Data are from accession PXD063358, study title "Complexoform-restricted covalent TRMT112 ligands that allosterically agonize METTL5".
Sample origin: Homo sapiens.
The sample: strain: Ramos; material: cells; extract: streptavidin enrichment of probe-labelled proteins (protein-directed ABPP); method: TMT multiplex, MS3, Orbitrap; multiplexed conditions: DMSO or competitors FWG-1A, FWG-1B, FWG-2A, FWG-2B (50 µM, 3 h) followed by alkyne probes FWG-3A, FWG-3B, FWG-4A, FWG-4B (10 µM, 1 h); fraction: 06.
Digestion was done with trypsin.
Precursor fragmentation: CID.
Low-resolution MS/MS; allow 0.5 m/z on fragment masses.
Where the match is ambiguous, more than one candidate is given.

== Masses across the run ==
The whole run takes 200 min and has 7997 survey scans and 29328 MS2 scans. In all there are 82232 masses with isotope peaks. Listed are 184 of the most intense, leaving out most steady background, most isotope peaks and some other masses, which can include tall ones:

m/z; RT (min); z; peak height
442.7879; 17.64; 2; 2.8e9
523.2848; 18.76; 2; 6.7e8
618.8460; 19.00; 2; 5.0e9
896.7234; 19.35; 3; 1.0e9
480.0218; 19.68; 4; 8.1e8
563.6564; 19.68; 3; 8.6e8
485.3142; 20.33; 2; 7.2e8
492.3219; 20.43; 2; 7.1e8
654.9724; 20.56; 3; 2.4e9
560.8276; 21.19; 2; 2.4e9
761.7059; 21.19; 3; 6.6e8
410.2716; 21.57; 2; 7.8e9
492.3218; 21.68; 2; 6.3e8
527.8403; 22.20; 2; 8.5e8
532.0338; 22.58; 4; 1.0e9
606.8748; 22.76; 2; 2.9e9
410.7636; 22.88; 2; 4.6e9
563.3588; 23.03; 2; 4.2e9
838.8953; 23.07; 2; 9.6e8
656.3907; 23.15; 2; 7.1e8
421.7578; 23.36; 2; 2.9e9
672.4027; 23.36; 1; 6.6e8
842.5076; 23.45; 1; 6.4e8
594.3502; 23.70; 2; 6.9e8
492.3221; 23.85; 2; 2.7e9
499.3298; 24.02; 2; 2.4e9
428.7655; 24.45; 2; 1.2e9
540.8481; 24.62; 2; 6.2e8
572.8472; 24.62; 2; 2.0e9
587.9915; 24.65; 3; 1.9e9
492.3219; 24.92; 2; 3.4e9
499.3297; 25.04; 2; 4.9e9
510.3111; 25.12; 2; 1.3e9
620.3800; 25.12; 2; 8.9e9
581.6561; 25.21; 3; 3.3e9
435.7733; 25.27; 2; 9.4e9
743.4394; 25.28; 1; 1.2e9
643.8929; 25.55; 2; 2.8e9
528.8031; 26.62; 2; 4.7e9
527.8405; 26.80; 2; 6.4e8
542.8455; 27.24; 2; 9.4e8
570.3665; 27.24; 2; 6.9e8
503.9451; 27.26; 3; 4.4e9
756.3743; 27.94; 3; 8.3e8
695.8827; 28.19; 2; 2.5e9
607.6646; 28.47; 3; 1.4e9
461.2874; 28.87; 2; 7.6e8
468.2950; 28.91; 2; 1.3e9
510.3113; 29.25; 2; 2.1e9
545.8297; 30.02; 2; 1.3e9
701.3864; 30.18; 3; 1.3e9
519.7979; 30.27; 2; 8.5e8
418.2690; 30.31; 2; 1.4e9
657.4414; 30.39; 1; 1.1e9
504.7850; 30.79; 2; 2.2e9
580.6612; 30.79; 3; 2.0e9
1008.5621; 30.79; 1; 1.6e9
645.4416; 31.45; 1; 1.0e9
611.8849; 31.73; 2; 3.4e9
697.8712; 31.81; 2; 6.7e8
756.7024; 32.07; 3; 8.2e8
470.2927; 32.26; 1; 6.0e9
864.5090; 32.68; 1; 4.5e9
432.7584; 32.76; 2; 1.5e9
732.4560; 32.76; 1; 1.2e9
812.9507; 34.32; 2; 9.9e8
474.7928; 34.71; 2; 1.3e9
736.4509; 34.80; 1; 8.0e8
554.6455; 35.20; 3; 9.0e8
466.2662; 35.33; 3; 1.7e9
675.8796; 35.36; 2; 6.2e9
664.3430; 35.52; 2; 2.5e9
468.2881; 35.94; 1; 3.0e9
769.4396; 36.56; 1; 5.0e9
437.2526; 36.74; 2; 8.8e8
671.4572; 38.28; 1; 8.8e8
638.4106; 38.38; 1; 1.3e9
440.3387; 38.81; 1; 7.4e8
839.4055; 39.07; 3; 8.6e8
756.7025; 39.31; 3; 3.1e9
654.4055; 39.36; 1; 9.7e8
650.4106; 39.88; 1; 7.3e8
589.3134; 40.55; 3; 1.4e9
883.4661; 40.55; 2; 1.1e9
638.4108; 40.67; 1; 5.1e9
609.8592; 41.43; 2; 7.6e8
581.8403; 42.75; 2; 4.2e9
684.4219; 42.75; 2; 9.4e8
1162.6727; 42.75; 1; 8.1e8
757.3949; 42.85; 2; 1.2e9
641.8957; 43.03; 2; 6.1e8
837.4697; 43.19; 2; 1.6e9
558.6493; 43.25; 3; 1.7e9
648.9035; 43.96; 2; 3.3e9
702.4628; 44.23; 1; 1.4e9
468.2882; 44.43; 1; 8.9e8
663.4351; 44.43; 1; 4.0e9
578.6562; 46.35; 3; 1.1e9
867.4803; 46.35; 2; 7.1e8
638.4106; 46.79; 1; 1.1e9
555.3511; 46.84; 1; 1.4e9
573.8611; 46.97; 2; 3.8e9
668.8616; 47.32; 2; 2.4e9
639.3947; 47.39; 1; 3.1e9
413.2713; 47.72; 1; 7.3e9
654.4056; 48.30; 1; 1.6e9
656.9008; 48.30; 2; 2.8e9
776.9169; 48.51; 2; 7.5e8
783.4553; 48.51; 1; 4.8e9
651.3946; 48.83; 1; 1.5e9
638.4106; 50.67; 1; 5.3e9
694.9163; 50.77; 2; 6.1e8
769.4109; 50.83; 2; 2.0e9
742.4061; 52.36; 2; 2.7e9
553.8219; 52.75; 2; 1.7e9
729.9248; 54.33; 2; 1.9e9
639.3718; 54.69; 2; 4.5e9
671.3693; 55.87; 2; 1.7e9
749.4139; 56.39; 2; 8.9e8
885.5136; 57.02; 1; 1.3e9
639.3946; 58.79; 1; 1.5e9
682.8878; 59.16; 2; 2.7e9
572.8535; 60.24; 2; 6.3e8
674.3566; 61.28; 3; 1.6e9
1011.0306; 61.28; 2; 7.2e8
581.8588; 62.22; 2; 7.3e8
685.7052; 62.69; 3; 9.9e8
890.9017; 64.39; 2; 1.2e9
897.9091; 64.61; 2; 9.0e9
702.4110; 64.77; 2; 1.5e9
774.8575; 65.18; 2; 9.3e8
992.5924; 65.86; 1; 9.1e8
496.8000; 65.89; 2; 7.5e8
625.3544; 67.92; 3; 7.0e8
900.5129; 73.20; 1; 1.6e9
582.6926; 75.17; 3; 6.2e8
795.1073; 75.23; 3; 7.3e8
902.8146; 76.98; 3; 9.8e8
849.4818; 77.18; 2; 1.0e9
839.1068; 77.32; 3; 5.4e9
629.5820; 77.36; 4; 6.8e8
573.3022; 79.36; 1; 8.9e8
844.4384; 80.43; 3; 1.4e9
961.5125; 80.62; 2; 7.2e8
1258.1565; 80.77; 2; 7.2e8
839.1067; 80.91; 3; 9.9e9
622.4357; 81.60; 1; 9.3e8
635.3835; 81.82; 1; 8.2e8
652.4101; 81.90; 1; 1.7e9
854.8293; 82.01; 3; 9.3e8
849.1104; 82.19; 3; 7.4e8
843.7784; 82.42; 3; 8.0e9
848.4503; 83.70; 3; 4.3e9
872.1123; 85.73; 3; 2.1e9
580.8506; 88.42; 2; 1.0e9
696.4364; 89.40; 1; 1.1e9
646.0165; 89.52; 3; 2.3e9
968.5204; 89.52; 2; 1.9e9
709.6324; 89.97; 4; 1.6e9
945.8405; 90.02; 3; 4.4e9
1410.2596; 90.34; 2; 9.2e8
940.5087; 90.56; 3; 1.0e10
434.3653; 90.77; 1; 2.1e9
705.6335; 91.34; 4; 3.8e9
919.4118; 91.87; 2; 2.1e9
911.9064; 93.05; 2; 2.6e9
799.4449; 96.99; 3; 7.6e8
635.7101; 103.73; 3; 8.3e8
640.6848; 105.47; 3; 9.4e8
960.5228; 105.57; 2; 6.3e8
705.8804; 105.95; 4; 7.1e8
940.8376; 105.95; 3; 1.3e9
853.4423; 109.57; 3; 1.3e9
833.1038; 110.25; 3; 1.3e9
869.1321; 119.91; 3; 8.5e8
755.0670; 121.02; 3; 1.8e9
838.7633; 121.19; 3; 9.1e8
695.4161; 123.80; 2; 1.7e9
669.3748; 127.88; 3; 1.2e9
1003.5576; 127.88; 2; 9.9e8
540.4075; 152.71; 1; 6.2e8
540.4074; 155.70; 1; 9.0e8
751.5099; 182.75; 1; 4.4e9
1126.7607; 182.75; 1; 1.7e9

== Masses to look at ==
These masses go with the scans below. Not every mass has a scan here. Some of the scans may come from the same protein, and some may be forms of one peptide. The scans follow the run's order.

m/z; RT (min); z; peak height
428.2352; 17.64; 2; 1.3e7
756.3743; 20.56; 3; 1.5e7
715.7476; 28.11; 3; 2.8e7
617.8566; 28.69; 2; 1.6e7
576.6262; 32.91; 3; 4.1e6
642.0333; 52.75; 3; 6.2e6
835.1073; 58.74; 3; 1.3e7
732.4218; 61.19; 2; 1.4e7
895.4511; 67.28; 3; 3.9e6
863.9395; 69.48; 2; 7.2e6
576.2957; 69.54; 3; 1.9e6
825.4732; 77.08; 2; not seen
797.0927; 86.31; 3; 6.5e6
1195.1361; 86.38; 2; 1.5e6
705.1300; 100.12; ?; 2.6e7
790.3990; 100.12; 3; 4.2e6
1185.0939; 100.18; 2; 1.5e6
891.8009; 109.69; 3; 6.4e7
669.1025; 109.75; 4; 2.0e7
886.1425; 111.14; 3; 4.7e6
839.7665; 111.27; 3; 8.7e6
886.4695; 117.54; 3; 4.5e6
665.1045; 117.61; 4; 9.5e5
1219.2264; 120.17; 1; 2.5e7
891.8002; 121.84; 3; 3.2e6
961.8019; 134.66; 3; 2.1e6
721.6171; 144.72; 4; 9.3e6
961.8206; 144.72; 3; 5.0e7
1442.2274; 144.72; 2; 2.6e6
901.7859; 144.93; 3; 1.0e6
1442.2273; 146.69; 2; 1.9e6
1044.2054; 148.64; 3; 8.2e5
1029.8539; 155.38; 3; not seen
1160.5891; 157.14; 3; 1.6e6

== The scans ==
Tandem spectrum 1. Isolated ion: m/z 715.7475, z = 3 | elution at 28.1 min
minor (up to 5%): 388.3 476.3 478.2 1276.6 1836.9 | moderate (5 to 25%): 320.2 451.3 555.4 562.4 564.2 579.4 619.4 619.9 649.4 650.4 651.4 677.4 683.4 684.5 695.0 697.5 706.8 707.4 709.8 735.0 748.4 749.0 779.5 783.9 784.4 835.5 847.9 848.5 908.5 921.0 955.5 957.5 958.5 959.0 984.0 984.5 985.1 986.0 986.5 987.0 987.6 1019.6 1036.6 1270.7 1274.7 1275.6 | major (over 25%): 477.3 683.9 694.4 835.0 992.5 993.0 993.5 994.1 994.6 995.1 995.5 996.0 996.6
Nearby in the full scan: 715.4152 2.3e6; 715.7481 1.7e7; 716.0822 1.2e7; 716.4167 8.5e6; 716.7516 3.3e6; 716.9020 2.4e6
Peak identities:
m/z 451.3: y1 +K[TMTpro]
m/z 579.4: y2 +Q
m/z 650.4: y3 +A
m/z 779.5: y4 +E
m/z 908.5: y5 +E
m/z 1036.6: y6 +Q
m/z 735.0: y7(2+) +K[TMTpro]
m/z 835.0: y9(2+) +SI
m/z 477.3: b2 +[TMTpro]-GD
m/z 564.2: b3 +S
m/z 677.4: b4 +I
m/z 555.4: b5(2+) +K[TMTpro]
m/z 619.4: b6(2+) +Q
m/z 683.9: b7(2+) +E
m/z 748.4: b8(2+) +E
m/z 783.9: b9(2+) +A
m/z 847.9: b10(2+) +Q
m/z 562.4: y2-NH3
m/z 1019.6: y6-NH3
m/z 649.4: a4
m/z 709.8: precursor-H2O(3+)
m/z 478.2: b2 iso1
m/z 651.4: y3 iso1
Possible identities: {"[TMTpro]-GDSIK[TMTpro]QEEAQK[TMTpro]": 0.99}
Protein: ATR-interacting protein (ATRIP, Q8WXE1)

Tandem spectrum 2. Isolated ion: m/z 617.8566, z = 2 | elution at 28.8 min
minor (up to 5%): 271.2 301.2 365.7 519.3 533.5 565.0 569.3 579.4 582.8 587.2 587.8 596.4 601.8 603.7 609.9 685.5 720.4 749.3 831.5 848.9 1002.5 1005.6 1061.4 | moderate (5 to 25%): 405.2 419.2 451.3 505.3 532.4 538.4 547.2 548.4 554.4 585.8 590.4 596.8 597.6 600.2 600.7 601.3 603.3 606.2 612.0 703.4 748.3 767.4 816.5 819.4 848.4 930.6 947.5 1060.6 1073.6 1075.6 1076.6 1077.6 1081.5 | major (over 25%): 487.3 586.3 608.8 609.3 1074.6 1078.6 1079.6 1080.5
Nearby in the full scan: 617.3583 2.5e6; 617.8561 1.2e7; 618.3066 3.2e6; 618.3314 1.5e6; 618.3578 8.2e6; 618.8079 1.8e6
Peak identities:
m/z 487.3: y4
m/z 703.4: y6 +SE
m/z 816.5: y7 +L
m/z 419.2: b1 +[TMTpro]-N
m/z 532.4: b2 +L
m/z 748.3: b4 +SE
m/z 819.4: b5 +A
m/z 947.5: b6 +Q
m/z 1060.6: b7 +L
m/z 271.2: y2-NH3
m/z 930.6: b6-NH3
m/z 720.4: a4
m/z 608.8: precursor-H2O(2+)
m/z 749.3: b4 iso1
m/z 1061.4: b7 iso1
Possible identities: {"[TMTpro]-NLSEAQLR": 0.98}
Protein: Calmodulin-like protein 5 (CALML5, Q9NZT1), a common contaminant

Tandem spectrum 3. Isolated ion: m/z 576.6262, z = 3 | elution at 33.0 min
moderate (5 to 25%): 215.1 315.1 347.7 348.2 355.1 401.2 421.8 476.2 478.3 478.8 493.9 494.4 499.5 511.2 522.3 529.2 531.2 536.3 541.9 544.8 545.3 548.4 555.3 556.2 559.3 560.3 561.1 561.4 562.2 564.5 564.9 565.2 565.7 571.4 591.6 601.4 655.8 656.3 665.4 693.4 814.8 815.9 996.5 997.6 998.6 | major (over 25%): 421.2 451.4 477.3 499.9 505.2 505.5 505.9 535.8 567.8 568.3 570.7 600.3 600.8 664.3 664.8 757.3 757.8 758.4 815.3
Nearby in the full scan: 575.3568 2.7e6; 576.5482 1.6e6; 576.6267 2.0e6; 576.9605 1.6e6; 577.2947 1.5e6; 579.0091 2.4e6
Peak identities:
m/z 478.8: y5(2+)
m/z 535.8: y6(2+) +N
m/z 600.3: y7(2+) +E
m/z 664.8: y8(2+) +Q
m/z 757.8: y9(2+) +W
m/z 505.5: y9(3+)
m/z 215.1: b2 +VD
m/z 401.2: b3 +W
m/z 529.2: b4 +Q
m/z 561.4: b9(2+)
m/z 511.2: b4-H2O
m/z 570.7: precursor-H2O(3+)
Possible identities: {"VDWQENDFSK[TMTpro]R": 0.99}
Protein: Acetyl-CoA carboxylase 1 (ACACA, Q13085)

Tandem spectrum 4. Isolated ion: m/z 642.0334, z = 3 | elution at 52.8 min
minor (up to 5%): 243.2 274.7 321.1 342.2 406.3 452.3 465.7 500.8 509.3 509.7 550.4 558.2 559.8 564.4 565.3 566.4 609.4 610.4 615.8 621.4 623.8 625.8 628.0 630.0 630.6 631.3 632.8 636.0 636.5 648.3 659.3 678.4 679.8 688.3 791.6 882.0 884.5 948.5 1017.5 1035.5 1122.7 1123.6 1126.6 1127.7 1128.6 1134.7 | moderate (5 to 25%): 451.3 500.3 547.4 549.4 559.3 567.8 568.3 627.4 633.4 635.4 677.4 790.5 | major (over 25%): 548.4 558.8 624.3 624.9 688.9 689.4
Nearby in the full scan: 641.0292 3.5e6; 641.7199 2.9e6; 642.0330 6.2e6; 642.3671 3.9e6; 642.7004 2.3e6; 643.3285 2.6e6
Peak identities:
m/z 451.3: y1 +K[TMTpro]
m/z 548.4: y2 +P
m/z 677.4: y3 +E
m/z 790.5: y4 +L
m/z 406.3: b1 +[TMTpro]-T
m/z 948.5: b6
m/z 1035.5: b7 +S
m/z 1134.7: b8 +V
m/z 567.8: b8(2+)
m/z 624.3: b9(2+) +L
m/z 688.9: b10(2+) +E
m/z 1017.5: b7-H2O
m/z 558.8: b8-H2O(2+)
m/z 452.3: y1 iso1
m/z 549.4: y2 iso1
m/z 678.4: y3 iso1
m/z 791.6: y4 iso1
Possible identities: {"[TMTpro]-TPNETTSVLEPK[TMTpro]": 0.99}
Protein: Arginine/serine-rich protein PNISR (PNISR, Q8TF01)

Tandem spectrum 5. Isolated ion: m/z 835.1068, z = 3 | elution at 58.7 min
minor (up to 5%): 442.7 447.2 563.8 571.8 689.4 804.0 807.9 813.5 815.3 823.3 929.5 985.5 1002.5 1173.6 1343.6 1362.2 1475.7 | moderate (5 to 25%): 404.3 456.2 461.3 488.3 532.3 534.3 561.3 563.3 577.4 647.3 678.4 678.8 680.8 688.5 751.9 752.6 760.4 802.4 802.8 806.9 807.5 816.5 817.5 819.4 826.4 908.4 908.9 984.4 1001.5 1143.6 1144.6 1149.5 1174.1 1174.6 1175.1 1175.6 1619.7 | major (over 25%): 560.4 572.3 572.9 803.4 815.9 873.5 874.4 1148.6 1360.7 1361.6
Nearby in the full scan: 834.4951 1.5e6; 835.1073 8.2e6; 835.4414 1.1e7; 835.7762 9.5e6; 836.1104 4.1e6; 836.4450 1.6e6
Peak identities:
m/z 447.2: y5
m/z 534.3: y6 +S
m/z 647.3: y7 +L
m/z 873.5: y9 +PE
m/z 1001.5: y10 +Q
m/z 1148.6: y11 +F
m/z 1360.7: y13 +PD
m/z 680.8: y13(2+)
m/z 1475.7: y14 +D
m/z 1619.7: y16 +GS
m/z 908.4: y18(2+) +PV
m/z 1174.1: y20(2+) +VK[TMTpro]
m/z 802.4: y21(3+) +G
m/z 688.5: b4
m/z 442.7: b6(2+) +PV
m/z 1143.6: b9 +GSD
m/z 572.3: b9(2+)
m/z 678.4: b11(2+) +PD
m/z 751.9: b12(2+) +F
m/z 815.9: b13(2+) +Q
m/z 929.5: b15(2+) +PE
m/z 984.4: y10-NH3
m/z 1343.6: y13-NH3
m/z 689.4: b4 iso1
m/z 874.4: y9 iso1
m/z 1002.5: y10 iso1
m/z 1144.6: b9 iso1
m/z 1149.5: y11 iso1
m/z 1361.6: y13 iso1
Possible identities: {"VGVK[TMTpro]PVGSDPDFQPELSGAGSR": 0.99}
Protein: Thioredoxin-like protein 1 (TXNL1, O43396)

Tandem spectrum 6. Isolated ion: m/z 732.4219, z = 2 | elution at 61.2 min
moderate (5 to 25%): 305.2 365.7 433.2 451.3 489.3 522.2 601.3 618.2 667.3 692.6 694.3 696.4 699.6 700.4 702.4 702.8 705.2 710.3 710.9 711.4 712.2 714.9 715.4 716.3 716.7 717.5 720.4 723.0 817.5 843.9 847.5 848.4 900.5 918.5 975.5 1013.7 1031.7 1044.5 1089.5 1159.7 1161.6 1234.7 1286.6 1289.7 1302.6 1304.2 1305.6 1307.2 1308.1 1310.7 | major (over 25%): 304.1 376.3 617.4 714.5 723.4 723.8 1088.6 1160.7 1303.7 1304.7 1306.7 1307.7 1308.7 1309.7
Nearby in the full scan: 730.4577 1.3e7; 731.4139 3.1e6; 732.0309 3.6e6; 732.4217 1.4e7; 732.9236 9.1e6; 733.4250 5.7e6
Peak identities:
m/z 304.1: y2 +ER
m/z 433.2: y3 +E
m/z 847.5: y7
m/z 975.5: y8 +Q
m/z 1088.6: y9 +L
m/z 376.3: b1 +[TMTpro]-A
m/z 489.3: b2 +L
m/z 617.4: b3 +Q
m/z 817.5: b5 +IS
m/z 918.5: b6 +T
m/z 1031.7: b7 +L
m/z 1160.7: b8 +E
m/z 1289.7: b9 +E
m/z 900.5: b6-H2O
m/z 1013.7: b7-H2O
m/z 702.4: a4
m/z 723.8: precursor-H2O(2+)
m/z 618.2: b3 iso1
m/z 848.4: y7 iso1
m/z 1089.5: y9 iso1
m/z 1161.6: b8 iso1
Possible identities: {"[TMTpro]-ALQISTLEER": 0.99}
Protein: N-alpha-acetyltransferase 16, NatA auxiliary subunit (NAA16, Q6N069)

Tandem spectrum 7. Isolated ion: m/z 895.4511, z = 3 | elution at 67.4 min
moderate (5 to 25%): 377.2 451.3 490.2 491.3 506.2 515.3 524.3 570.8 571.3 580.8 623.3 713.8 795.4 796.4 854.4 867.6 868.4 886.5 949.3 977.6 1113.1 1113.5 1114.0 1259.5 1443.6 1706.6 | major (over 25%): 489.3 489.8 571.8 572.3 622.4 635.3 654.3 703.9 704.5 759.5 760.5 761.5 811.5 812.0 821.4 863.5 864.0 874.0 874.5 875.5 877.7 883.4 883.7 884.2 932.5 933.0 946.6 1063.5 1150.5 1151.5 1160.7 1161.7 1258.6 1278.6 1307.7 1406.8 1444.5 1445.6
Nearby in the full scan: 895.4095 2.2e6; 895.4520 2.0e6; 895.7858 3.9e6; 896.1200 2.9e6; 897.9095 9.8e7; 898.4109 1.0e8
Peak identities:
m/z 377.2: y3 +TTR
m/z 506.2: y4 +E
m/z 635.3: y5 +E
m/z 821.4: y7 +GE
m/z 949.3: y8 +Q
m/z 1063.5: y9 +N
m/z 1150.5: y10 +S
m/z 1278.6: y11 +Q
m/z 946.6: b6
m/z 524.3: b7(2+) +T
m/z 1160.7: b8 +I
m/z 580.8: b8(2+)
m/z 1307.7: b9 +F
m/z 1406.8: b10 +V
m/z 703.9: b10(2+)
m/z 811.5: b12(2+) +QS
m/z 932.5: b14(2+) +NQ
m/z 489.3: y4-NH3
m/z 1151.5: y10 iso1
m/z 1161.7: b8 iso1
Possible identities: {"[TMTpro]-QNVNSVTIFVQSNQGEEETTR": 0.99}
Protein: Thioredoxin-like protein 1 (TXNL1, O43396)

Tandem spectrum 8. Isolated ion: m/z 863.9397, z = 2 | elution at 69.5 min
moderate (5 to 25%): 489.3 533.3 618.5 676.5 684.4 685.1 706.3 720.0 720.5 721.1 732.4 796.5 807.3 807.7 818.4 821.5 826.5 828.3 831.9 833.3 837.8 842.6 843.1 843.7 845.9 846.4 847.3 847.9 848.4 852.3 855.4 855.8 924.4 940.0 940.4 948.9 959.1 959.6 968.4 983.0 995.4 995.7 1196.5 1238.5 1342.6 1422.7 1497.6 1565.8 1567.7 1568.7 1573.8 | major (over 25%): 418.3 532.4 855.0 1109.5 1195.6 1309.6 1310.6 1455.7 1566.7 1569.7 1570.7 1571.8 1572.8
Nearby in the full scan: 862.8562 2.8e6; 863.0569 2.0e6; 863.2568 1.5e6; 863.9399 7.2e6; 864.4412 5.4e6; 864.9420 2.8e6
Peak identities:
m/z 532.4: y4
m/z 807.3: y6 +C[Carbamidomethyl]D
m/z 995.4: y8 +TS
m/z 1109.5: y9 +N
m/z 1238.5: y10 +E
m/z 1309.6: y11 +A
m/z 418.3: b1 +[TMTpro]-L
m/z 489.3: b2 +A
m/z 618.5: b3 +E
m/z 732.4: b4 +N
m/z 1195.6: b8
m/z 1342.6: b9 +F
m/z 1455.7: b10 +L
m/z 855.0: precursor-H2O(2+)
m/z 533.3: y4 iso1
m/z 1196.5: b8 iso1
m/z 1310.6: y11 iso1
Possible identities: {"[TMTpro]-LAENTSC[Carbamidomethyl]DFLPR": 0.99}
Protein: ATR-interacting protein (ATRIP, Q8WXE1)

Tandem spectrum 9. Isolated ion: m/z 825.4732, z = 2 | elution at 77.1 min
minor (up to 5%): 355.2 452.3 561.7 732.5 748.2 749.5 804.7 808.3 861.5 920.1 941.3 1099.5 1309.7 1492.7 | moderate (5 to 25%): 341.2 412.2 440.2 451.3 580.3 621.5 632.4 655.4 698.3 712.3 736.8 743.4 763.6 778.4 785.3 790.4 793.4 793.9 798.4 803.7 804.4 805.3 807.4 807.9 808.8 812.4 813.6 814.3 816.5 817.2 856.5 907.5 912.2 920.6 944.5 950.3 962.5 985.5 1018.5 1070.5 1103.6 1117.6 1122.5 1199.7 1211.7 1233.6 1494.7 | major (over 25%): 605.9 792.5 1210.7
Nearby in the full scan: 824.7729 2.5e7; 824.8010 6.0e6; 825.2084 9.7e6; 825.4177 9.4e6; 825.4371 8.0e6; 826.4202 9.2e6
Peak identities:
m/z 451.3: y1 +K[TMTpro]
m/z 580.3: y2 +E
m/z 743.4: y3 +Y
m/z 856.5: y4 +L
m/z 985.5: y5 +E
m/z 1210.7: y7 +PQ
m/z 605.9: y7(2+)
m/z 1309.7: y8 +V
m/z 655.4: y8(2+)
m/z 712.3: y9(2+) +N
m/z 341.2: b3 +ILN
m/z 440.2: b4 +V
m/z 907.5: b8
m/z 1070.5: b9 +Y
m/z 1199.7: b10 +E
m/z 412.2: a4
m/z 816.5: precursor-H2O(2+)
m/z 817.2: precursor-NH3(2+)
m/z 452.3: y1 iso1
m/z 1211.7: y7 iso1
Possible identities: {"ILNVPQELYEK[TMTpro]": 0.99}
Protein: Acetyl-CoA carboxylase 1 (ACACA, Q13085)

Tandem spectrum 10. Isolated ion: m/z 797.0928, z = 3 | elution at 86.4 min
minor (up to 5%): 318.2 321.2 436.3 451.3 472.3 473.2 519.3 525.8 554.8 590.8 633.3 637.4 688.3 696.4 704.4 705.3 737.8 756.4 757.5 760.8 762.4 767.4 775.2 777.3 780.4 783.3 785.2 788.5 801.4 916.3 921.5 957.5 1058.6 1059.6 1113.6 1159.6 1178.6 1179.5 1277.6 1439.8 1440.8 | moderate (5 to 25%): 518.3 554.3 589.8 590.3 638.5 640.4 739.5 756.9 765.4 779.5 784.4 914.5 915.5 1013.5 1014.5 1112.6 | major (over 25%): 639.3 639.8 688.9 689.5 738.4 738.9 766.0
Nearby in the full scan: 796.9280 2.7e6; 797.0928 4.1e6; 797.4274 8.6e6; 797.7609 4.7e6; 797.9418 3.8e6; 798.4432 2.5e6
Peak identities:
m/z 518.3: y4
m/z 633.3: y5 +D
m/z 704.4: y6 +A
m/z 801.4: y7 +P
m/z 914.5: y8 +L
m/z 1013.5: y9 +V
m/z 1112.6: y10 +V
m/z 696.4: b3 +[TMTpro]-IYD
m/z 921.5: b5 +PQ
m/z 554.3: b7(2+) +EG
m/z 1178.6: b8 +A
m/z 589.8: b8(2+)
m/z 1277.6: b9 +V
m/z 639.3: b9(2+)
m/z 688.9: b10(2+) +V
m/z 738.4: b11(2+) +V
m/z 783.3: y7-H2O
m/z 784.4: y7-NH3
m/z 519.3: y4 iso1
m/z 785.2: y7-NH3 iso1
m/z 915.5: y8 iso1
m/z 1014.5: y9 iso1
m/z 1113.6: y10 iso1
m/z 1179.5: b8 iso1
Possible identities: {"[TMTpro]-IYDPQEGAVVVLPADSQQR": 0.90}
Protein: Testis-expressed protein 10 (TEX10, Q9NXF1)

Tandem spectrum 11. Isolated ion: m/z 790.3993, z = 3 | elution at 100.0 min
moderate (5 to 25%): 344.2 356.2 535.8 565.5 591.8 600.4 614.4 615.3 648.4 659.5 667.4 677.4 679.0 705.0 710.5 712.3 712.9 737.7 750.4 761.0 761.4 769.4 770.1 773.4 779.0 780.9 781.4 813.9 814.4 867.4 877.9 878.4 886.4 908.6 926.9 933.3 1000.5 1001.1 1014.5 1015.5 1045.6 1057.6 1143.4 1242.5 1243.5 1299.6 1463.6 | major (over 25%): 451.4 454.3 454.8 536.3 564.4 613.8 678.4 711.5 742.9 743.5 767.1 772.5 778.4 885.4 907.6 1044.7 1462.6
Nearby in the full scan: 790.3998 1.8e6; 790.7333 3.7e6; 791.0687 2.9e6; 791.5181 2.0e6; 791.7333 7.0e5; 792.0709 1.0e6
Peak identities:
m/z 451.4: y1 +K[TMTpro]
m/z 564.4: y2 +I
m/z 711.5: y3 +M[Oxidation]
m/z 356.2: y3(2+)
m/z 907.6: y5 +PV
m/z 454.3: y5(2+)
m/z 535.8: y6(2+) +Y
m/z 678.4: y9(2+) +EVG
m/z 742.9: y10(2+) +E
m/z 778.4: y11(2+) +A
m/z 813.9: y12(2+) +A
m/z 877.9: y13(2+) +Q
m/z 615.3: b6
m/z 814.4: b8 +QA
m/z 885.4: b9 +A
m/z 1014.5: b10 +E
m/z 1143.4: b11 +E
m/z 1242.5: b12 +V
m/z 1299.6: b13 +G
m/z 1462.6: b14 +Y
m/z 867.4: b9-H2O
m/z 565.5: y2 iso1
m/z 712.3: y3 iso1
m/z 886.4: b9 iso1
m/z 908.6: y5 iso1
m/z 1015.5: b10 iso1
m/z 1243.5: b12 iso1
m/z 1463.6: b14 iso1
Possible identities: {"DVDDGLQAAEEVGYPVM[Oxidation]IK[TMTpro]": 0.99}
Protein: Acetyl-CoA carboxylase 1 (ACACA, Q13085)

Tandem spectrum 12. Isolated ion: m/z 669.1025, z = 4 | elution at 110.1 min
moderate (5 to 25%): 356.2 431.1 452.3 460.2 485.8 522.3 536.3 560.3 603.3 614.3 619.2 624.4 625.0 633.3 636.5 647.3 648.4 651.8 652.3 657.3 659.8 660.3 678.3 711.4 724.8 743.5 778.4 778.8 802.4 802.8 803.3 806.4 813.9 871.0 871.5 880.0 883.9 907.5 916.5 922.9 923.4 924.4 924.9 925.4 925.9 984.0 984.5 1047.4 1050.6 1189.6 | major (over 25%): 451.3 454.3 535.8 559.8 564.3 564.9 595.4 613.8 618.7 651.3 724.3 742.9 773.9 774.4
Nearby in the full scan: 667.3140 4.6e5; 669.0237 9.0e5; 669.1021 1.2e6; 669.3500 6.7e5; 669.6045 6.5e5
Against scan 11, the neutral mass is about 304.20 Da heavier. Recurring here: that scan's y3(2+), y5, y5(2+), y6(2+), y9(2+), y10(2+), y11(2+) and y12(2+). Shifted by that mass: scan 11's b9 to 1189.6.
Peak identities:
m/z 451.3: y1 +K[TMTpro]
m/z 564.3: y2 +I
m/z 711.4: y3 +M[Oxidation]
m/z 356.2: y3(2+)
m/z 907.5: y5 +PV
m/z 454.3: y5(2+)
m/z 535.8: y6(2+) +Y
m/z 613.8: y8(2+) +VG
m/z 678.3: y9(2+) +E
m/z 742.9: y10(2+) +E
m/z 778.8: y11(2+) +A
m/z 813.9: y12(2+) +A
m/z 806.4: b5
m/z 1047.4: b7 +LQ
m/z 1189.6: b9 +AA
m/z 595.4: b9(2+)
m/z 660.3: b10(2+) +E
m/z 724.3: b11(2+) +E
m/z 773.9: b12(2+) +V
m/z 802.4: b13(2+) +G
m/z 883.9: b14(2+) +Y
m/z 452.3: y1 iso1
Possible identities: {"[TMTpro]-DVDDGLQAAEEVGYPVM[Oxidation]IK[TMTpro]": 0.99}
Protein: Acetyl-CoA carboxylase 1 (ACACA, Q13085)

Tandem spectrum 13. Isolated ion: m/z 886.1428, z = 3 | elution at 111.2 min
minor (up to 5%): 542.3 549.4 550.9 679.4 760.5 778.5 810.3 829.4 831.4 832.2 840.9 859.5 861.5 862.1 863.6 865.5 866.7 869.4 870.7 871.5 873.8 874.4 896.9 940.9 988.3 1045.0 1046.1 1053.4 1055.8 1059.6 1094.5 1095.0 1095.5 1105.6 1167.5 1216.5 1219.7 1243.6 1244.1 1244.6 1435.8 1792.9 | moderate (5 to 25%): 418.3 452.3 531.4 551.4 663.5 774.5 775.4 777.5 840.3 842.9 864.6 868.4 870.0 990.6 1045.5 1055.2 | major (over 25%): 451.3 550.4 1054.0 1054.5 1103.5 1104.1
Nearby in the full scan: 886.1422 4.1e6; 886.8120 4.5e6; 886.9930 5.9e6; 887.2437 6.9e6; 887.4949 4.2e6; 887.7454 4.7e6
Peak identities:
m/z 451.3: y1 +K[TMTpro]
m/z 550.4: y2 +V
m/z 663.5: y3 +L
m/z 777.5: y4 +N
m/z 864.6: y5 +S
m/z 418.3: b1 +[TMTpro]-I
m/z 531.4: b2 +I
m/z 774.5: b5 +GSV
m/z 861.5: b6 +S
m/z 990.6: b7 +E
m/z 1105.6: b8 +D
m/z 1219.7: b9 +N
m/z 1435.8: b11 +SE
m/z 840.3: b13(2+) +DE
m/z 1792.9: b14 +I
m/z 896.9: b14(2+)
m/z 1054.0: b17(2+) +SNL
m/z 1103.5: b18(2+) +V
m/z 760.5: y4-NH3
m/z 831.4: b13-H2O(2+)
m/z 1045.0: b17-H2O(2+)
m/z 1094.5: b18-H2O(2+)
m/z 452.3: y1 iso1
m/z 775.4: b5 iso1
m/z 778.5: y4 iso1
m/z 865.5: y5 iso1
Possible identities: {"[TMTpro]-IIGSVSEDNSEDEISNLVK[TMTpro]": 0.99}
Protein: Acetyl-CoA carboxylase 1 (ACACA, Q13085)

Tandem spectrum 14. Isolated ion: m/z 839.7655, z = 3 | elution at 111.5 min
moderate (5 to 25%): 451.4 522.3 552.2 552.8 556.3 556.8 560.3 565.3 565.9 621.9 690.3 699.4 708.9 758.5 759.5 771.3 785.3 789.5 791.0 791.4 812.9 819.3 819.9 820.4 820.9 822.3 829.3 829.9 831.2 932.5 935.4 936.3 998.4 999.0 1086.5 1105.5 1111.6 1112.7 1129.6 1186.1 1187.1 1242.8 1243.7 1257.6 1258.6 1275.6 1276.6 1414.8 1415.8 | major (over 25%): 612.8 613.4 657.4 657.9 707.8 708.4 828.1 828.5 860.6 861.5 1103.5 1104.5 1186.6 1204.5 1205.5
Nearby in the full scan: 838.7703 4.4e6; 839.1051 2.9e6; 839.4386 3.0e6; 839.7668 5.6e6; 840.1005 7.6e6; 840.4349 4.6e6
Peak identities:
m/z 560.3: y4
m/z 935.4: y7 +VFE
m/z 1103.5: y9 +PA
m/z 1204.5: y10 +T
m/z 1275.6: y11 +A
m/z 829.9: y15(2+)
m/z 789.5: b4
m/z 860.6: b5 +A
m/z 1129.6: b8 +PAT
m/z 1242.8: b9 +I
m/z 657.4: b10(2+) +A
m/z 1414.8: b11 +T
m/z 707.8: b11(2+)
m/z 1186.6: b19(2+)
m/z 819.3: y6-NH3
m/z 1086.5: y9-NH3
m/z 1257.6: y11-H2O
m/z 1111.6: b8-H2O
m/z 861.5: b5 iso1
m/z 1104.5: y9 iso1
m/z 1205.5: y10 iso1
m/z 1258.6: y11-H2O iso1
m/z 1276.6: y11 iso1
m/z 1415.8: b11 iso1
Possible identities: {"[TMTpro]-IIEEAPATIATPAVFEHM[Oxidation]EQ": 0.90}
Protein: Acetyl-CoA carboxylase 1 (ACACA, Q13085)

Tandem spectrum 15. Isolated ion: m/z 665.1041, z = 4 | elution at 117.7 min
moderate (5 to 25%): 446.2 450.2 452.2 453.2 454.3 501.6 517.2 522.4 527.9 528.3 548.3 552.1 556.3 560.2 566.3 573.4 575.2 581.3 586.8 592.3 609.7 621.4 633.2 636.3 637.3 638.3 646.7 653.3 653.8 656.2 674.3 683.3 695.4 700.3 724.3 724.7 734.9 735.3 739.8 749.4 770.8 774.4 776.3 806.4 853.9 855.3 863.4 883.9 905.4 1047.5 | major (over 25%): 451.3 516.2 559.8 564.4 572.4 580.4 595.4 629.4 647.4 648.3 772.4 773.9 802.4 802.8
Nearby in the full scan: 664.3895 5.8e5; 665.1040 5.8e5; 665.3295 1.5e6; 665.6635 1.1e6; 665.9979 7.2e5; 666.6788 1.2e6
Compared with scan 12, the neutral mass is about 15.99 Da lighter. Shared peaks include that scan's b5, b9(2+), b12(2+), b13(2+), b14(2+), y1 and y2. Moved by the same mass, divided by the ion's charge: scan 12's y3 to 695.4, y10(2+) to 734.9.
Peak identities:
m/z 451.3: y1 +K[TMTpro]
m/z 564.4: y2 +I
m/z 695.4: y3 +M
m/z 734.9: y10(2+)
m/z 749.4: b4
m/z 806.4: b5 +G
m/z 595.4: b9(2+)
m/z 773.9: b12(2+) +EEV
m/z 802.4: b13(2+) +G
m/z 883.9: b14(2+) +Y
m/z 1047.5: b7 or b17(2+)
m/z 452.2: y1 iso1
Possible identities: {"[TMTpro]-DVDDGLQAAEEVGYPVMIK[TMTpro]": 0.99}
Protein: Acetyl-CoA carboxylase 1 (ACACA, Q13085)

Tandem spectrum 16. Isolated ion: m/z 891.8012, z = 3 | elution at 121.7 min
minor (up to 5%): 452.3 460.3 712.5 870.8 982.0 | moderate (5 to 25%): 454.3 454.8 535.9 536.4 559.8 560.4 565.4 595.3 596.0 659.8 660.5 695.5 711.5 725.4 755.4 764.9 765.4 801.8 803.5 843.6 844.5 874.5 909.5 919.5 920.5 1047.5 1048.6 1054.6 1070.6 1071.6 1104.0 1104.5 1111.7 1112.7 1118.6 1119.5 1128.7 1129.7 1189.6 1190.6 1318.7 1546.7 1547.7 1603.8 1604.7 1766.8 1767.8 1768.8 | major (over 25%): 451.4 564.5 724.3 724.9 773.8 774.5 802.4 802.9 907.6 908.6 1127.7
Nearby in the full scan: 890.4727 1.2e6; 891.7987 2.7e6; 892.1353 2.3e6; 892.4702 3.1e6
The same neutral mass as scan 12, in a different charge state, but 12 min later. Shared peaks include scan 12's b12(2+), b13(2+), y1, y2, y3, y5, y5(2+) and y6(2+).
Peak identities:
m/z 451.4: y1 +K[TMTpro]
m/z 564.5: y2 +I
m/z 711.5: y3 +M[Oxidation]
m/z 907.6: y5 +PV
m/z 454.3: y5(2+)
m/z 1070.6: y6 +Y
m/z 535.9: y6(2+)
m/z 1127.7: y7 +G
m/z 919.5: b6
m/z 460.3: b6(2+)
m/z 1047.5: b7 +Q
m/z 1118.6: b8 +A
m/z 559.8: b8(2+)
m/z 1189.6: b9 +A
m/z 595.3: b9(2+)
m/z 1318.7: b10 +E
m/z 659.8: b10(2+)
m/z 724.3: b11(2+) +E
m/z 1546.7: b12 +V
m/z 773.8: b12(2+)
m/z 1603.8: b13 +G
m/z 802.4: b13(2+)
m/z 1766.8: b14 +Y
m/z 982.0: b16(2+) +PV
m/z 764.9: b12-H2O(2+)
m/z 452.3: y1 iso1
m/z 565.4: y2 iso1
m/z 712.5: y3 iso1
m/z 908.6: y5 iso1
m/z 920.5: b6 iso1
m/z 1048.6: b7 iso1
m/z 1071.6: y6 iso1
m/z 1119.5: b8 iso1
m/z 1128.7: y7 iso1
m/z 1190.6: b9 iso1
m/z 1547.7: b12 iso1
m/z 1604.7: b13 iso1
m/z 1767.8: b14 iso1
Possible identities: {"[TMTpro]-DVDDGLQAAEEVGYPVM[Oxidation]IK[TMTpro]": 0.99}
Protein: Acetyl-CoA carboxylase 1 (ACACA, Q13085)

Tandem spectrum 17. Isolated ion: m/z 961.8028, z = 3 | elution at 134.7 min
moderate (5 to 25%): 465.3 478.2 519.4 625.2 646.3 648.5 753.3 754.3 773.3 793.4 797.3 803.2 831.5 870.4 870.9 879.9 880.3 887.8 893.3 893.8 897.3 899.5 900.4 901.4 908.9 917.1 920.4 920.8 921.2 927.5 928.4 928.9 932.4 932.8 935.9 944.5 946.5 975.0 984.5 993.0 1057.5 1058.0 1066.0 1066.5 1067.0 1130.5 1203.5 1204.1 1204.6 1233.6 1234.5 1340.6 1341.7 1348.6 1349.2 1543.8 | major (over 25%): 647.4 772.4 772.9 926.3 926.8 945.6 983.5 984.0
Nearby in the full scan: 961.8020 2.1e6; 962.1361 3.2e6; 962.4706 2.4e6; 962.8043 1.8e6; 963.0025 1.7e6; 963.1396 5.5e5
Peak identities:
m/z 478.2: y5
m/z 625.2: y6 +F
m/z 753.3: y7 +Q
m/z 900.4: y8 +F
m/z 1340.6: y12
m/z 519.4: b2 +[TMTpro]-TL
m/z 647.4: b3 +Q
m/z 831.5: b5 +PS
m/z 945.6: b6 +N
m/z 1543.8: b12
m/z 772.4: b12(2+)
m/z 935.9: b15(2+) +PET
m/z 1066.0: b17(2+) +LF
m/z 1204.1: b19(2+) +QF
m/z 928.4: b6-NH3
m/z 926.8: b15-H2O(2+)
m/z 648.5: b3 iso1
m/z 901.4: y8 iso1
m/z 946.5: b6 iso1
m/z 1341.7: y12 iso1
Possible identities: {"[TMTpro]-TLQPSNPADSNNPETLFQFSDSVA": 0.90}
Protein: Ribosomal protein S6 kinase alpha-5 (RPS6KA5, O75582)

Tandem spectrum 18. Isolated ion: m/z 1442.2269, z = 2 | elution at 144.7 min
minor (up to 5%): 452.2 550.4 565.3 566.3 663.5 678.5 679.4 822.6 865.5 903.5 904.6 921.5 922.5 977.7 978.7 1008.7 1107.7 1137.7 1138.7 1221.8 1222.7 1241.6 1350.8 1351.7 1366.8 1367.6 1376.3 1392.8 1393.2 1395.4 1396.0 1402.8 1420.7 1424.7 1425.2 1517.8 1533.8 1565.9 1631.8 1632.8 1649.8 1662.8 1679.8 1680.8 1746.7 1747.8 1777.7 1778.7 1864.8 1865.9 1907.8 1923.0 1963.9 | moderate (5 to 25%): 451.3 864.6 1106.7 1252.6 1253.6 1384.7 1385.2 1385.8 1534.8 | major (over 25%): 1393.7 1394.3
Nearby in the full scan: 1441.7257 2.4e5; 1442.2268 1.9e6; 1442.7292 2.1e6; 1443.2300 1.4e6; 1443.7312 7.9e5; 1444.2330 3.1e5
Against scan 13, the neutral mass is about 227.03 Da heavier. The peaks in common include scan 13's y1, y2, y3 and y5.
Peak identities:
m/z 451.3: y1 +K[TMTpro]
m/z 550.4: y2 +V
m/z 663.5: y3 +L
m/z 864.6: y5 +SN
m/z 1106.7: y7 +EI
m/z 1350.8: y9 +ED
m/z 1631.8: y11 +NS[Phospho]
m/z 452.2: b1 +[TMTpro]-F
m/z 565.3: b2 +I
m/z 678.5: b3 +I
m/z 921.5: b6 +GSV
m/z 1137.7: b8 +SE
m/z 1252.6: b9 +D
m/z 1777.7: b13
m/z 1864.8: y14-H3PO4
m/z 1963.9: y15-H3PO4
m/z 903.5: b6-H2O
m/z 1679.8: b13-H3PO4
m/z 1393.7: precursor-H3PO4(2+)
m/z 679.4: b3 iso1
m/z 865.5: y5 iso1
m/z 904.6: b6-H2O iso1
m/z 922.5: b6 iso1
m/z 1107.7: y7 iso1
m/z 1138.7: b8 iso1
m/z 1253.6: b9 iso1
m/z 1632.8: y11 iso1
m/z 1680.8: b13-H3PO4 iso1
m/z 1865.9: y14-H3PO4 iso1
Possible identities: {"[TMTpro]-FIIGSVSEDNS[Phospho]EDEISNLVK[TMTpro]": 0.98}
Protein: Acetyl-CoA carboxylase 1 (ACACA, Q13085)

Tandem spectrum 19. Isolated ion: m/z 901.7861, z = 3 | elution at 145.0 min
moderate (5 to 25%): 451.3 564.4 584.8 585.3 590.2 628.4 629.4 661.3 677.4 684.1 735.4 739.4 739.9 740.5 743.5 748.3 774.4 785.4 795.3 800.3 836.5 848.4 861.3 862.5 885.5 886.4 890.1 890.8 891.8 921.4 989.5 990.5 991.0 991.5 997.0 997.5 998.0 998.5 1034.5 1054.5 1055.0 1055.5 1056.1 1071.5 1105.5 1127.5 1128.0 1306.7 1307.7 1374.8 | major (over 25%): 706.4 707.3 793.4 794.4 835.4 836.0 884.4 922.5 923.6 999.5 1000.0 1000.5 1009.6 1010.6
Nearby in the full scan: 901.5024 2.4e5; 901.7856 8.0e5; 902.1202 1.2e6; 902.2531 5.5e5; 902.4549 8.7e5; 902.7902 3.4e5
Peak identities:
m/z 706.4: y6
m/z 793.4: y7 +S
m/z 921.4: y8 +Q
m/z 1034.5: y9 +L
m/z 1105.5: y10 +A
m/z 848.4: y15(2+)
m/z 922.5: b5
m/z 1009.6: b6 +S
m/z 1306.7: b9 +PAE
m/z 735.4: b10(2+) +Y
m/z 835.4: b12(2+) +EA
m/z 1000.0: b15(2+) +LQS
m/z 990.5: b15-H2O(2+)
m/z 707.3: y6 iso1
m/z 794.4: y7 iso1
m/z 923.6: b5 iso1
m/z 1010.6: b6 iso1
m/z 1307.7: b9 iso1
Possible identities: {"[TMTpro]-FEDLLSPAEYEALQSPSEAFR": 0.90}
Protein: DNA-directed RNA polymerase I subunit RPA49 (POLR1E, Q9GZS1)

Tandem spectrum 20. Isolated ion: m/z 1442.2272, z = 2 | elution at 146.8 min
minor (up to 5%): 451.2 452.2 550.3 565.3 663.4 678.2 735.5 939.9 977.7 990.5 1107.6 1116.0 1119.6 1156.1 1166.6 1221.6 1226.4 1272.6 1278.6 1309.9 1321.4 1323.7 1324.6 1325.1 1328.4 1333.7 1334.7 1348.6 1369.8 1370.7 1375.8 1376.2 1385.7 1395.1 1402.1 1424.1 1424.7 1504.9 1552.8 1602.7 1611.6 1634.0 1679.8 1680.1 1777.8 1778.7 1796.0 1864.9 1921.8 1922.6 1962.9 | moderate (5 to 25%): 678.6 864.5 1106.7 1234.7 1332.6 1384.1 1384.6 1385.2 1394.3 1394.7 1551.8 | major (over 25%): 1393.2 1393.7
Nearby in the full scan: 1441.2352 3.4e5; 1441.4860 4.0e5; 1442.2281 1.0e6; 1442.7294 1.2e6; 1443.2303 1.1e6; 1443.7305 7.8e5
Same precursor as scan 18, but 2 min later. A modification may sit on another residue here, which would move the fragments between the two sites. The peaks in common include scan 18's b2, b3, y1, y2, y3, y5 and y7.
Peak identities:
m/z 451.2: y1 +K[TMTpro]
m/z 550.3: y2 +V
m/z 663.4: y3 +L
m/z 864.5: y5 +SN
m/z 977.7: y6 +I
m/z 1106.7: y7 +E
m/z 1551.8: y11
m/z 1796.0: y13 +ED
m/z 1962.9: y14 +S[Phospho]
m/z 565.3: b2 +[TMTpro]-FI
m/z 678.6: b3 +I
m/z 735.5: b4 +G
m/z 1332.6: b9
m/z 1864.9: y14-H3PO4
m/z 990.5: b7-H3PO4
m/z 1119.6: b8-H3PO4
m/z 1234.7: b9-H3PO4
m/z 1348.6: b10-H3PO4
m/z 1679.8: b13-H3PO4
m/z 1921.8: b15-H3PO4
m/z 1393.2: precursor-H3PO4(2+)
m/z 1107.6: y7 iso1
m/z 1552.8: y11 iso1
Possible identities: {"[TMTpro]-FIIGSVS[Phospho]EDNSEDEISNLVK[TMTpro]": 0.80, "[TMTpro]-FIIGS[Phospho]VSEDNSEDEISNLVK[TMTpro]": 0.15}
Protein: Acetyl-CoA carboxylase 1 (ACACA, Q13085)

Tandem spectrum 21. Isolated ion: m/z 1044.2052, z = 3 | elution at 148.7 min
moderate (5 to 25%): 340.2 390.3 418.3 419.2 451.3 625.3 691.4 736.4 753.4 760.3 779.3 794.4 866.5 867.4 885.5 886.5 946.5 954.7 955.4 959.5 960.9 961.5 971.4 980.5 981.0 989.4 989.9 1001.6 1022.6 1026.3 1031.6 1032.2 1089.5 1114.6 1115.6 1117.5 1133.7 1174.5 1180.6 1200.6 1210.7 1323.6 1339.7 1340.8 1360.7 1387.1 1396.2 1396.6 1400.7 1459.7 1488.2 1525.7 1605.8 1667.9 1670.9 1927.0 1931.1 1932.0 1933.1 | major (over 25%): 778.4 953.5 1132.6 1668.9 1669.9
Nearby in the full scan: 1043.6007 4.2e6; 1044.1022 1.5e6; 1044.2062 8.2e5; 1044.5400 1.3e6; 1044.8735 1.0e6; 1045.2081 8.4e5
Peak identities:
m/z 340.2: y3 +ALH
m/z 625.3: y6 +DGL
m/z 753.4: y7 +Q
m/z 866.5: y8 +L
m/z 953.5: y9 +S
m/z 1210.7: y12 +GIS
m/z 1323.6: y13 +L
m/z 1525.7: y15 +SD
m/z 971.4: y19(2+)
m/z 691.4: b4
m/z 778.4: b5 +S
m/z 946.5: b7 +PA
m/z 1132.6: b9 +SV
m/z 1605.8: b14
m/z 961.5: b17(2+) +SDL
m/z 989.4: b18(2+) +G
m/z 1089.5: b20(2+) +IS
m/z 1339.7: b25(2+)
m/z 1396.2: b26(2+) +L
m/z 1488.2: b28(2+) +AL
m/z 736.4: y7-NH3
m/z 1022.6: y10-H2O
m/z 1114.6: b9-H2O
m/z 794.4: b14-H2O(2+)
m/z 980.5: b18-H2O(2+)
m/z 1180.6: b22-H2O(2+)
m/z 1387.1: b26-H2O(2+)
m/z 779.3: b5 iso1
m/z 867.4: y8 iso1
m/z 954.7: y9 iso1
m/z 1115.6: b9-H2O iso1
m/z 1133.7: b9 iso1
Possible identities: {"[TMTpro]-EGSLSPASVGSDTLSDLGISSLQDGLALH": 0.90}
Protein: Acetyl-CoA carboxylase 1 (ACACA, Q13085)

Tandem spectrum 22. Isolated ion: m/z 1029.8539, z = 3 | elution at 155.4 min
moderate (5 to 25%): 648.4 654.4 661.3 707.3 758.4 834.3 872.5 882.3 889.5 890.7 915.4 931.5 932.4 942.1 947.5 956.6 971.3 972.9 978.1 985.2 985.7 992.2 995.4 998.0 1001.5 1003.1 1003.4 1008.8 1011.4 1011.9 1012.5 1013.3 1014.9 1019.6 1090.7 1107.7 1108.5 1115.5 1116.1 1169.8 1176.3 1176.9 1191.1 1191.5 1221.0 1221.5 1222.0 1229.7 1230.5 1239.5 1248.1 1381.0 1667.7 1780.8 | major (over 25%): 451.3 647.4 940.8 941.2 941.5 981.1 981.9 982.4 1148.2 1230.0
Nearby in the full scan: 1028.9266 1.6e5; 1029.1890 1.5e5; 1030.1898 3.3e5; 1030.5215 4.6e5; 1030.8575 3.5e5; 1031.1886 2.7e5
Peak identities:
m/z 451.3: y1 +K[TMTpro]
m/z 647.4: y3 +PV
m/z 889.5: y5 +NQ
m/z 1107.7: y7 +AF
m/z 654.4: y9(2+) +TV
m/z 1191.5: y18(2+)
m/z 707.3: b6
m/z 1667.7: b14
m/z 834.3: b14(2+)
m/z 1780.8: b15 +I
m/z 941.2: b16(2+) +T
m/z 1221.0: b21(2+)
m/z 872.5: y5-NH3
m/z 932.4: b16-H2O(2+)
m/z 981.9: b17-H2O(2+)
m/z 648.4: y3 iso1
m/z 890.7: y5 iso1
m/z 1108.5: y7 iso1
Possible identities: {"DTTFLESDC[Carbamidomethyl]DEQLLITVAFNQPVK[TMTpro]": 0.90}
Protein: Thioredoxin-like protein 1 (TXNL1, O43396)

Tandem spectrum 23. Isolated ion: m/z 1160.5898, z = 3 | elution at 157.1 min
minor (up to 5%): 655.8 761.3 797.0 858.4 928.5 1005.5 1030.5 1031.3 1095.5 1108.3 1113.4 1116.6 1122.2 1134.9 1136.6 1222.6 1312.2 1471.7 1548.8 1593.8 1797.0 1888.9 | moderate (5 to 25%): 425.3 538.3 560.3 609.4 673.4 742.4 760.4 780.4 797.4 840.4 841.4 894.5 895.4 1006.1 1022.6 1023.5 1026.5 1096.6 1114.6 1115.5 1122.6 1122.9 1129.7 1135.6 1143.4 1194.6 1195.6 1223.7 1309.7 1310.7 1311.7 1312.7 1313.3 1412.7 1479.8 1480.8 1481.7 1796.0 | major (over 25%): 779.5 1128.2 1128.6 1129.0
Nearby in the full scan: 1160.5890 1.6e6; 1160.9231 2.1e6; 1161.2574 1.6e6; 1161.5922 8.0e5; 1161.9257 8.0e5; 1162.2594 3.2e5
Peak identities:
m/z 425.3: y3 +HIR
m/z 538.3: y4 +L
m/z 609.4: y5 +A
m/z 779.5: y7 +GL
m/z 894.5: y8 +D
m/z 1022.6: y9 +Q
m/z 1135.6: y10 +L
m/z 1222.6: y11 +S
m/z 1309.7: y12 +S
m/z 1479.8: y14 +GI
m/z 797.4: y15(2+) +L
m/z 1312.2: y26(2+)
m/z 858.4: b5
m/z 1026.5: b7 +PA
m/z 1113.4: b8 +S
m/z 1471.7: b12
m/z 560.3: b3-H3PO4
m/z 673.4: b4-H3PO4
m/z 760.4: b5-H3PO4
m/z 840.4: b5-H2O
m/z 928.5: b7-H3PO4
m/z 1095.5: b8-H2O
m/z 1114.6: b9-H3PO4
m/z 1194.6: b9-H2O
m/z 1128.2: precursor-H3PO4(3+)
m/z 780.4: y7 iso1
m/z 841.4: b5-H2O iso1
m/z 1023.5: y9 iso1
m/z 1115.5: b9-H3PO4 iso1
m/z 1136.6: y10 iso1
m/z 1195.6: b9-H2O iso1
m/z 1310.7: y12 iso1
Possible identities: {"[TMTpro]-EGS[Phospho]LSPASVGSDTLSDLGISSLQDGLALHIR": 0.80, "[TMTpro]-EGSLS[Phospho]PASVGSDTLSDLGISSLQDGLALHIR": 0.15}
Protein: Acetyl-CoA carboxylase 1 (ACACA, Q13085)

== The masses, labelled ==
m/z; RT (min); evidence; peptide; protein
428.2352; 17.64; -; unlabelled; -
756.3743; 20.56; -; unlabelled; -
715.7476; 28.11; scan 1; [TMTpro]-GDSIK[TMTpro]QEEAQK[TMTpro]; ATRIP
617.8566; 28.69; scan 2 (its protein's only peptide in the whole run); [TMTpro]-NLSEAQLR; CALML5, a contaminant (rests on one peptide)
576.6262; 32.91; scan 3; VDWQENDFSK[TMTpro]R; ACACA
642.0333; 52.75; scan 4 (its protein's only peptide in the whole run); [TMTpro]-TPNETTSVLEPK[TMTpro]; PNISR (rests on one peptide)
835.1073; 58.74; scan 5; VGVK[TMTpro]PVGSDPDFQPELSGAGSR; TXNL1
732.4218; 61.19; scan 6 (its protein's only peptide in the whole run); [TMTpro]-ALQISTLEER; NAA16 (rests on one peptide)
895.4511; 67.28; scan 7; [TMTpro]-QNVNSVTIFVQSNQGEEETTR; TXNL1
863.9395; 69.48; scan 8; [TMTpro]-LAENTSC[Carbamidomethyl]DFLPR; ATRIP
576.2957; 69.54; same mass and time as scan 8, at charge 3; [TMTpro]-LAENTSC[Carbamidomethyl]DFLPR; ATRIP
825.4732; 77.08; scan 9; ILNVPQELYEK[TMTpro]; ACACA
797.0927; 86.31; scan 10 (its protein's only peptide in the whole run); [TMTpro]-IYDPQEGAVVVLPADSQQR; TEX10 (rests on one peptide)
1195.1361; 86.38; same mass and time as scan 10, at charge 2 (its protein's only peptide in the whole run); [TMTpro]-IYDPQEGAVVVLPADSQQR; TEX10 (rests on one peptide)
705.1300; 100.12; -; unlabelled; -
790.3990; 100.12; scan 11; DVDDGLQAAEEVGYPVM[Oxidation]IK[TMTpro]; ACACA
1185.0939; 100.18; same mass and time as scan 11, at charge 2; DVDDGLQAAEEVGYPVM[Oxidation]IK[TMTpro]; ACACA
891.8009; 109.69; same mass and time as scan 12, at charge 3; [TMTpro]-DVDDGLQAAEEVGYPVM[Oxidation]IK[TMTpro]; ACACA
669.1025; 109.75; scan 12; [TMTpro]-DVDDGLQAAEEVGYPVM[Oxidation]IK[TMTpro]; ACACA
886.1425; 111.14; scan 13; [TMTpro]-IIGSVSEDNSEDEISNLVK[TMTpro]; ACACA
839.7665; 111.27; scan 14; [TMTpro]-IIEEAPATIATPAVFEHM[Oxidation]EQ; ACACA
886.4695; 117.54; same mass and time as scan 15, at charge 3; [TMTpro]-DVDDGLQAAEEVGYPVMIK[TMTpro]; ACACA
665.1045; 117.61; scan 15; [TMTpro]-DVDDGLQAAEEVGYPVMIK[TMTpro]; ACACA
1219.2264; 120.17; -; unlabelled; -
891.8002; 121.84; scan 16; [TMTpro]-DVDDGLQAAEEVGYPVM[Oxidation]IK[TMTpro]; ACACA
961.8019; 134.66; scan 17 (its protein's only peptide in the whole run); [TMTpro]-TLQPSNPADSNNPETLFQFSDSVA; RPS6KA5 (rests on one peptide)
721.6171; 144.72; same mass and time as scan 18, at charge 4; [TMTpro]-FIIGSVSEDNS[Phospho]EDEISNLVK[TMTpro]; ACACA
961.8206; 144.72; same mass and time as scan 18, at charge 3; [TMTpro]-FIIGSVSEDNS[Phospho]EDEISNLVK[TMTpro]; ACACA
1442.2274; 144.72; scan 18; [TMTpro]-FIIGSVSEDNS[Phospho]EDEISNLVK[TMTpro]; ACACA
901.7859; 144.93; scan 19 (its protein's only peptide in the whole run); [TMTpro]-FEDLLSPAEYEALQSPSEAFR; POLR1E (rests on one peptide)
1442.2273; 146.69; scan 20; [TMTpro]-FIIGSVS[Phospho]EDNSEDEISNLVK[TMTpro] (site uncertain); ACACA
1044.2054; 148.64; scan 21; [TMTpro]-EGSLSPASVGSDTLSDLGISSLQDGLALH; ACACA
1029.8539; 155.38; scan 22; DTTFLESDC[Carbamidomethyl]DEQLLITVAFNQPVK[TMTpro]; TXNL1
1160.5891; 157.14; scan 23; [TMTpro]-EGS[Phospho]LSPASVGSDTLSDLGISSLQDGLALHIR (site uncertain); ACACA

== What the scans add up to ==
- Scans 1 and 8: 2 peptides of ATR-interacting protein (ATRIP, Q8WXE1). These scans cover residues 285-295 and 571-582 of its 791 residues.
- Scans 3, 9, 11, 12, 13, 14, 15, 16, 18, 20, 21 and 23: 8 peptides of Acetyl-CoA carboxylase 1 (ACACA, Q13085). These scans cover residues 19-38, 46-76, 267-288, 293-311 and 387-406 of its 2346 residues.
- Scans 5, 7 and 22: 3 peptides of Thioredoxin-like protein 1 (TXNL1, O43396). These scans cover residues 2-23, 153-176 and 239-259 of its 289 residues.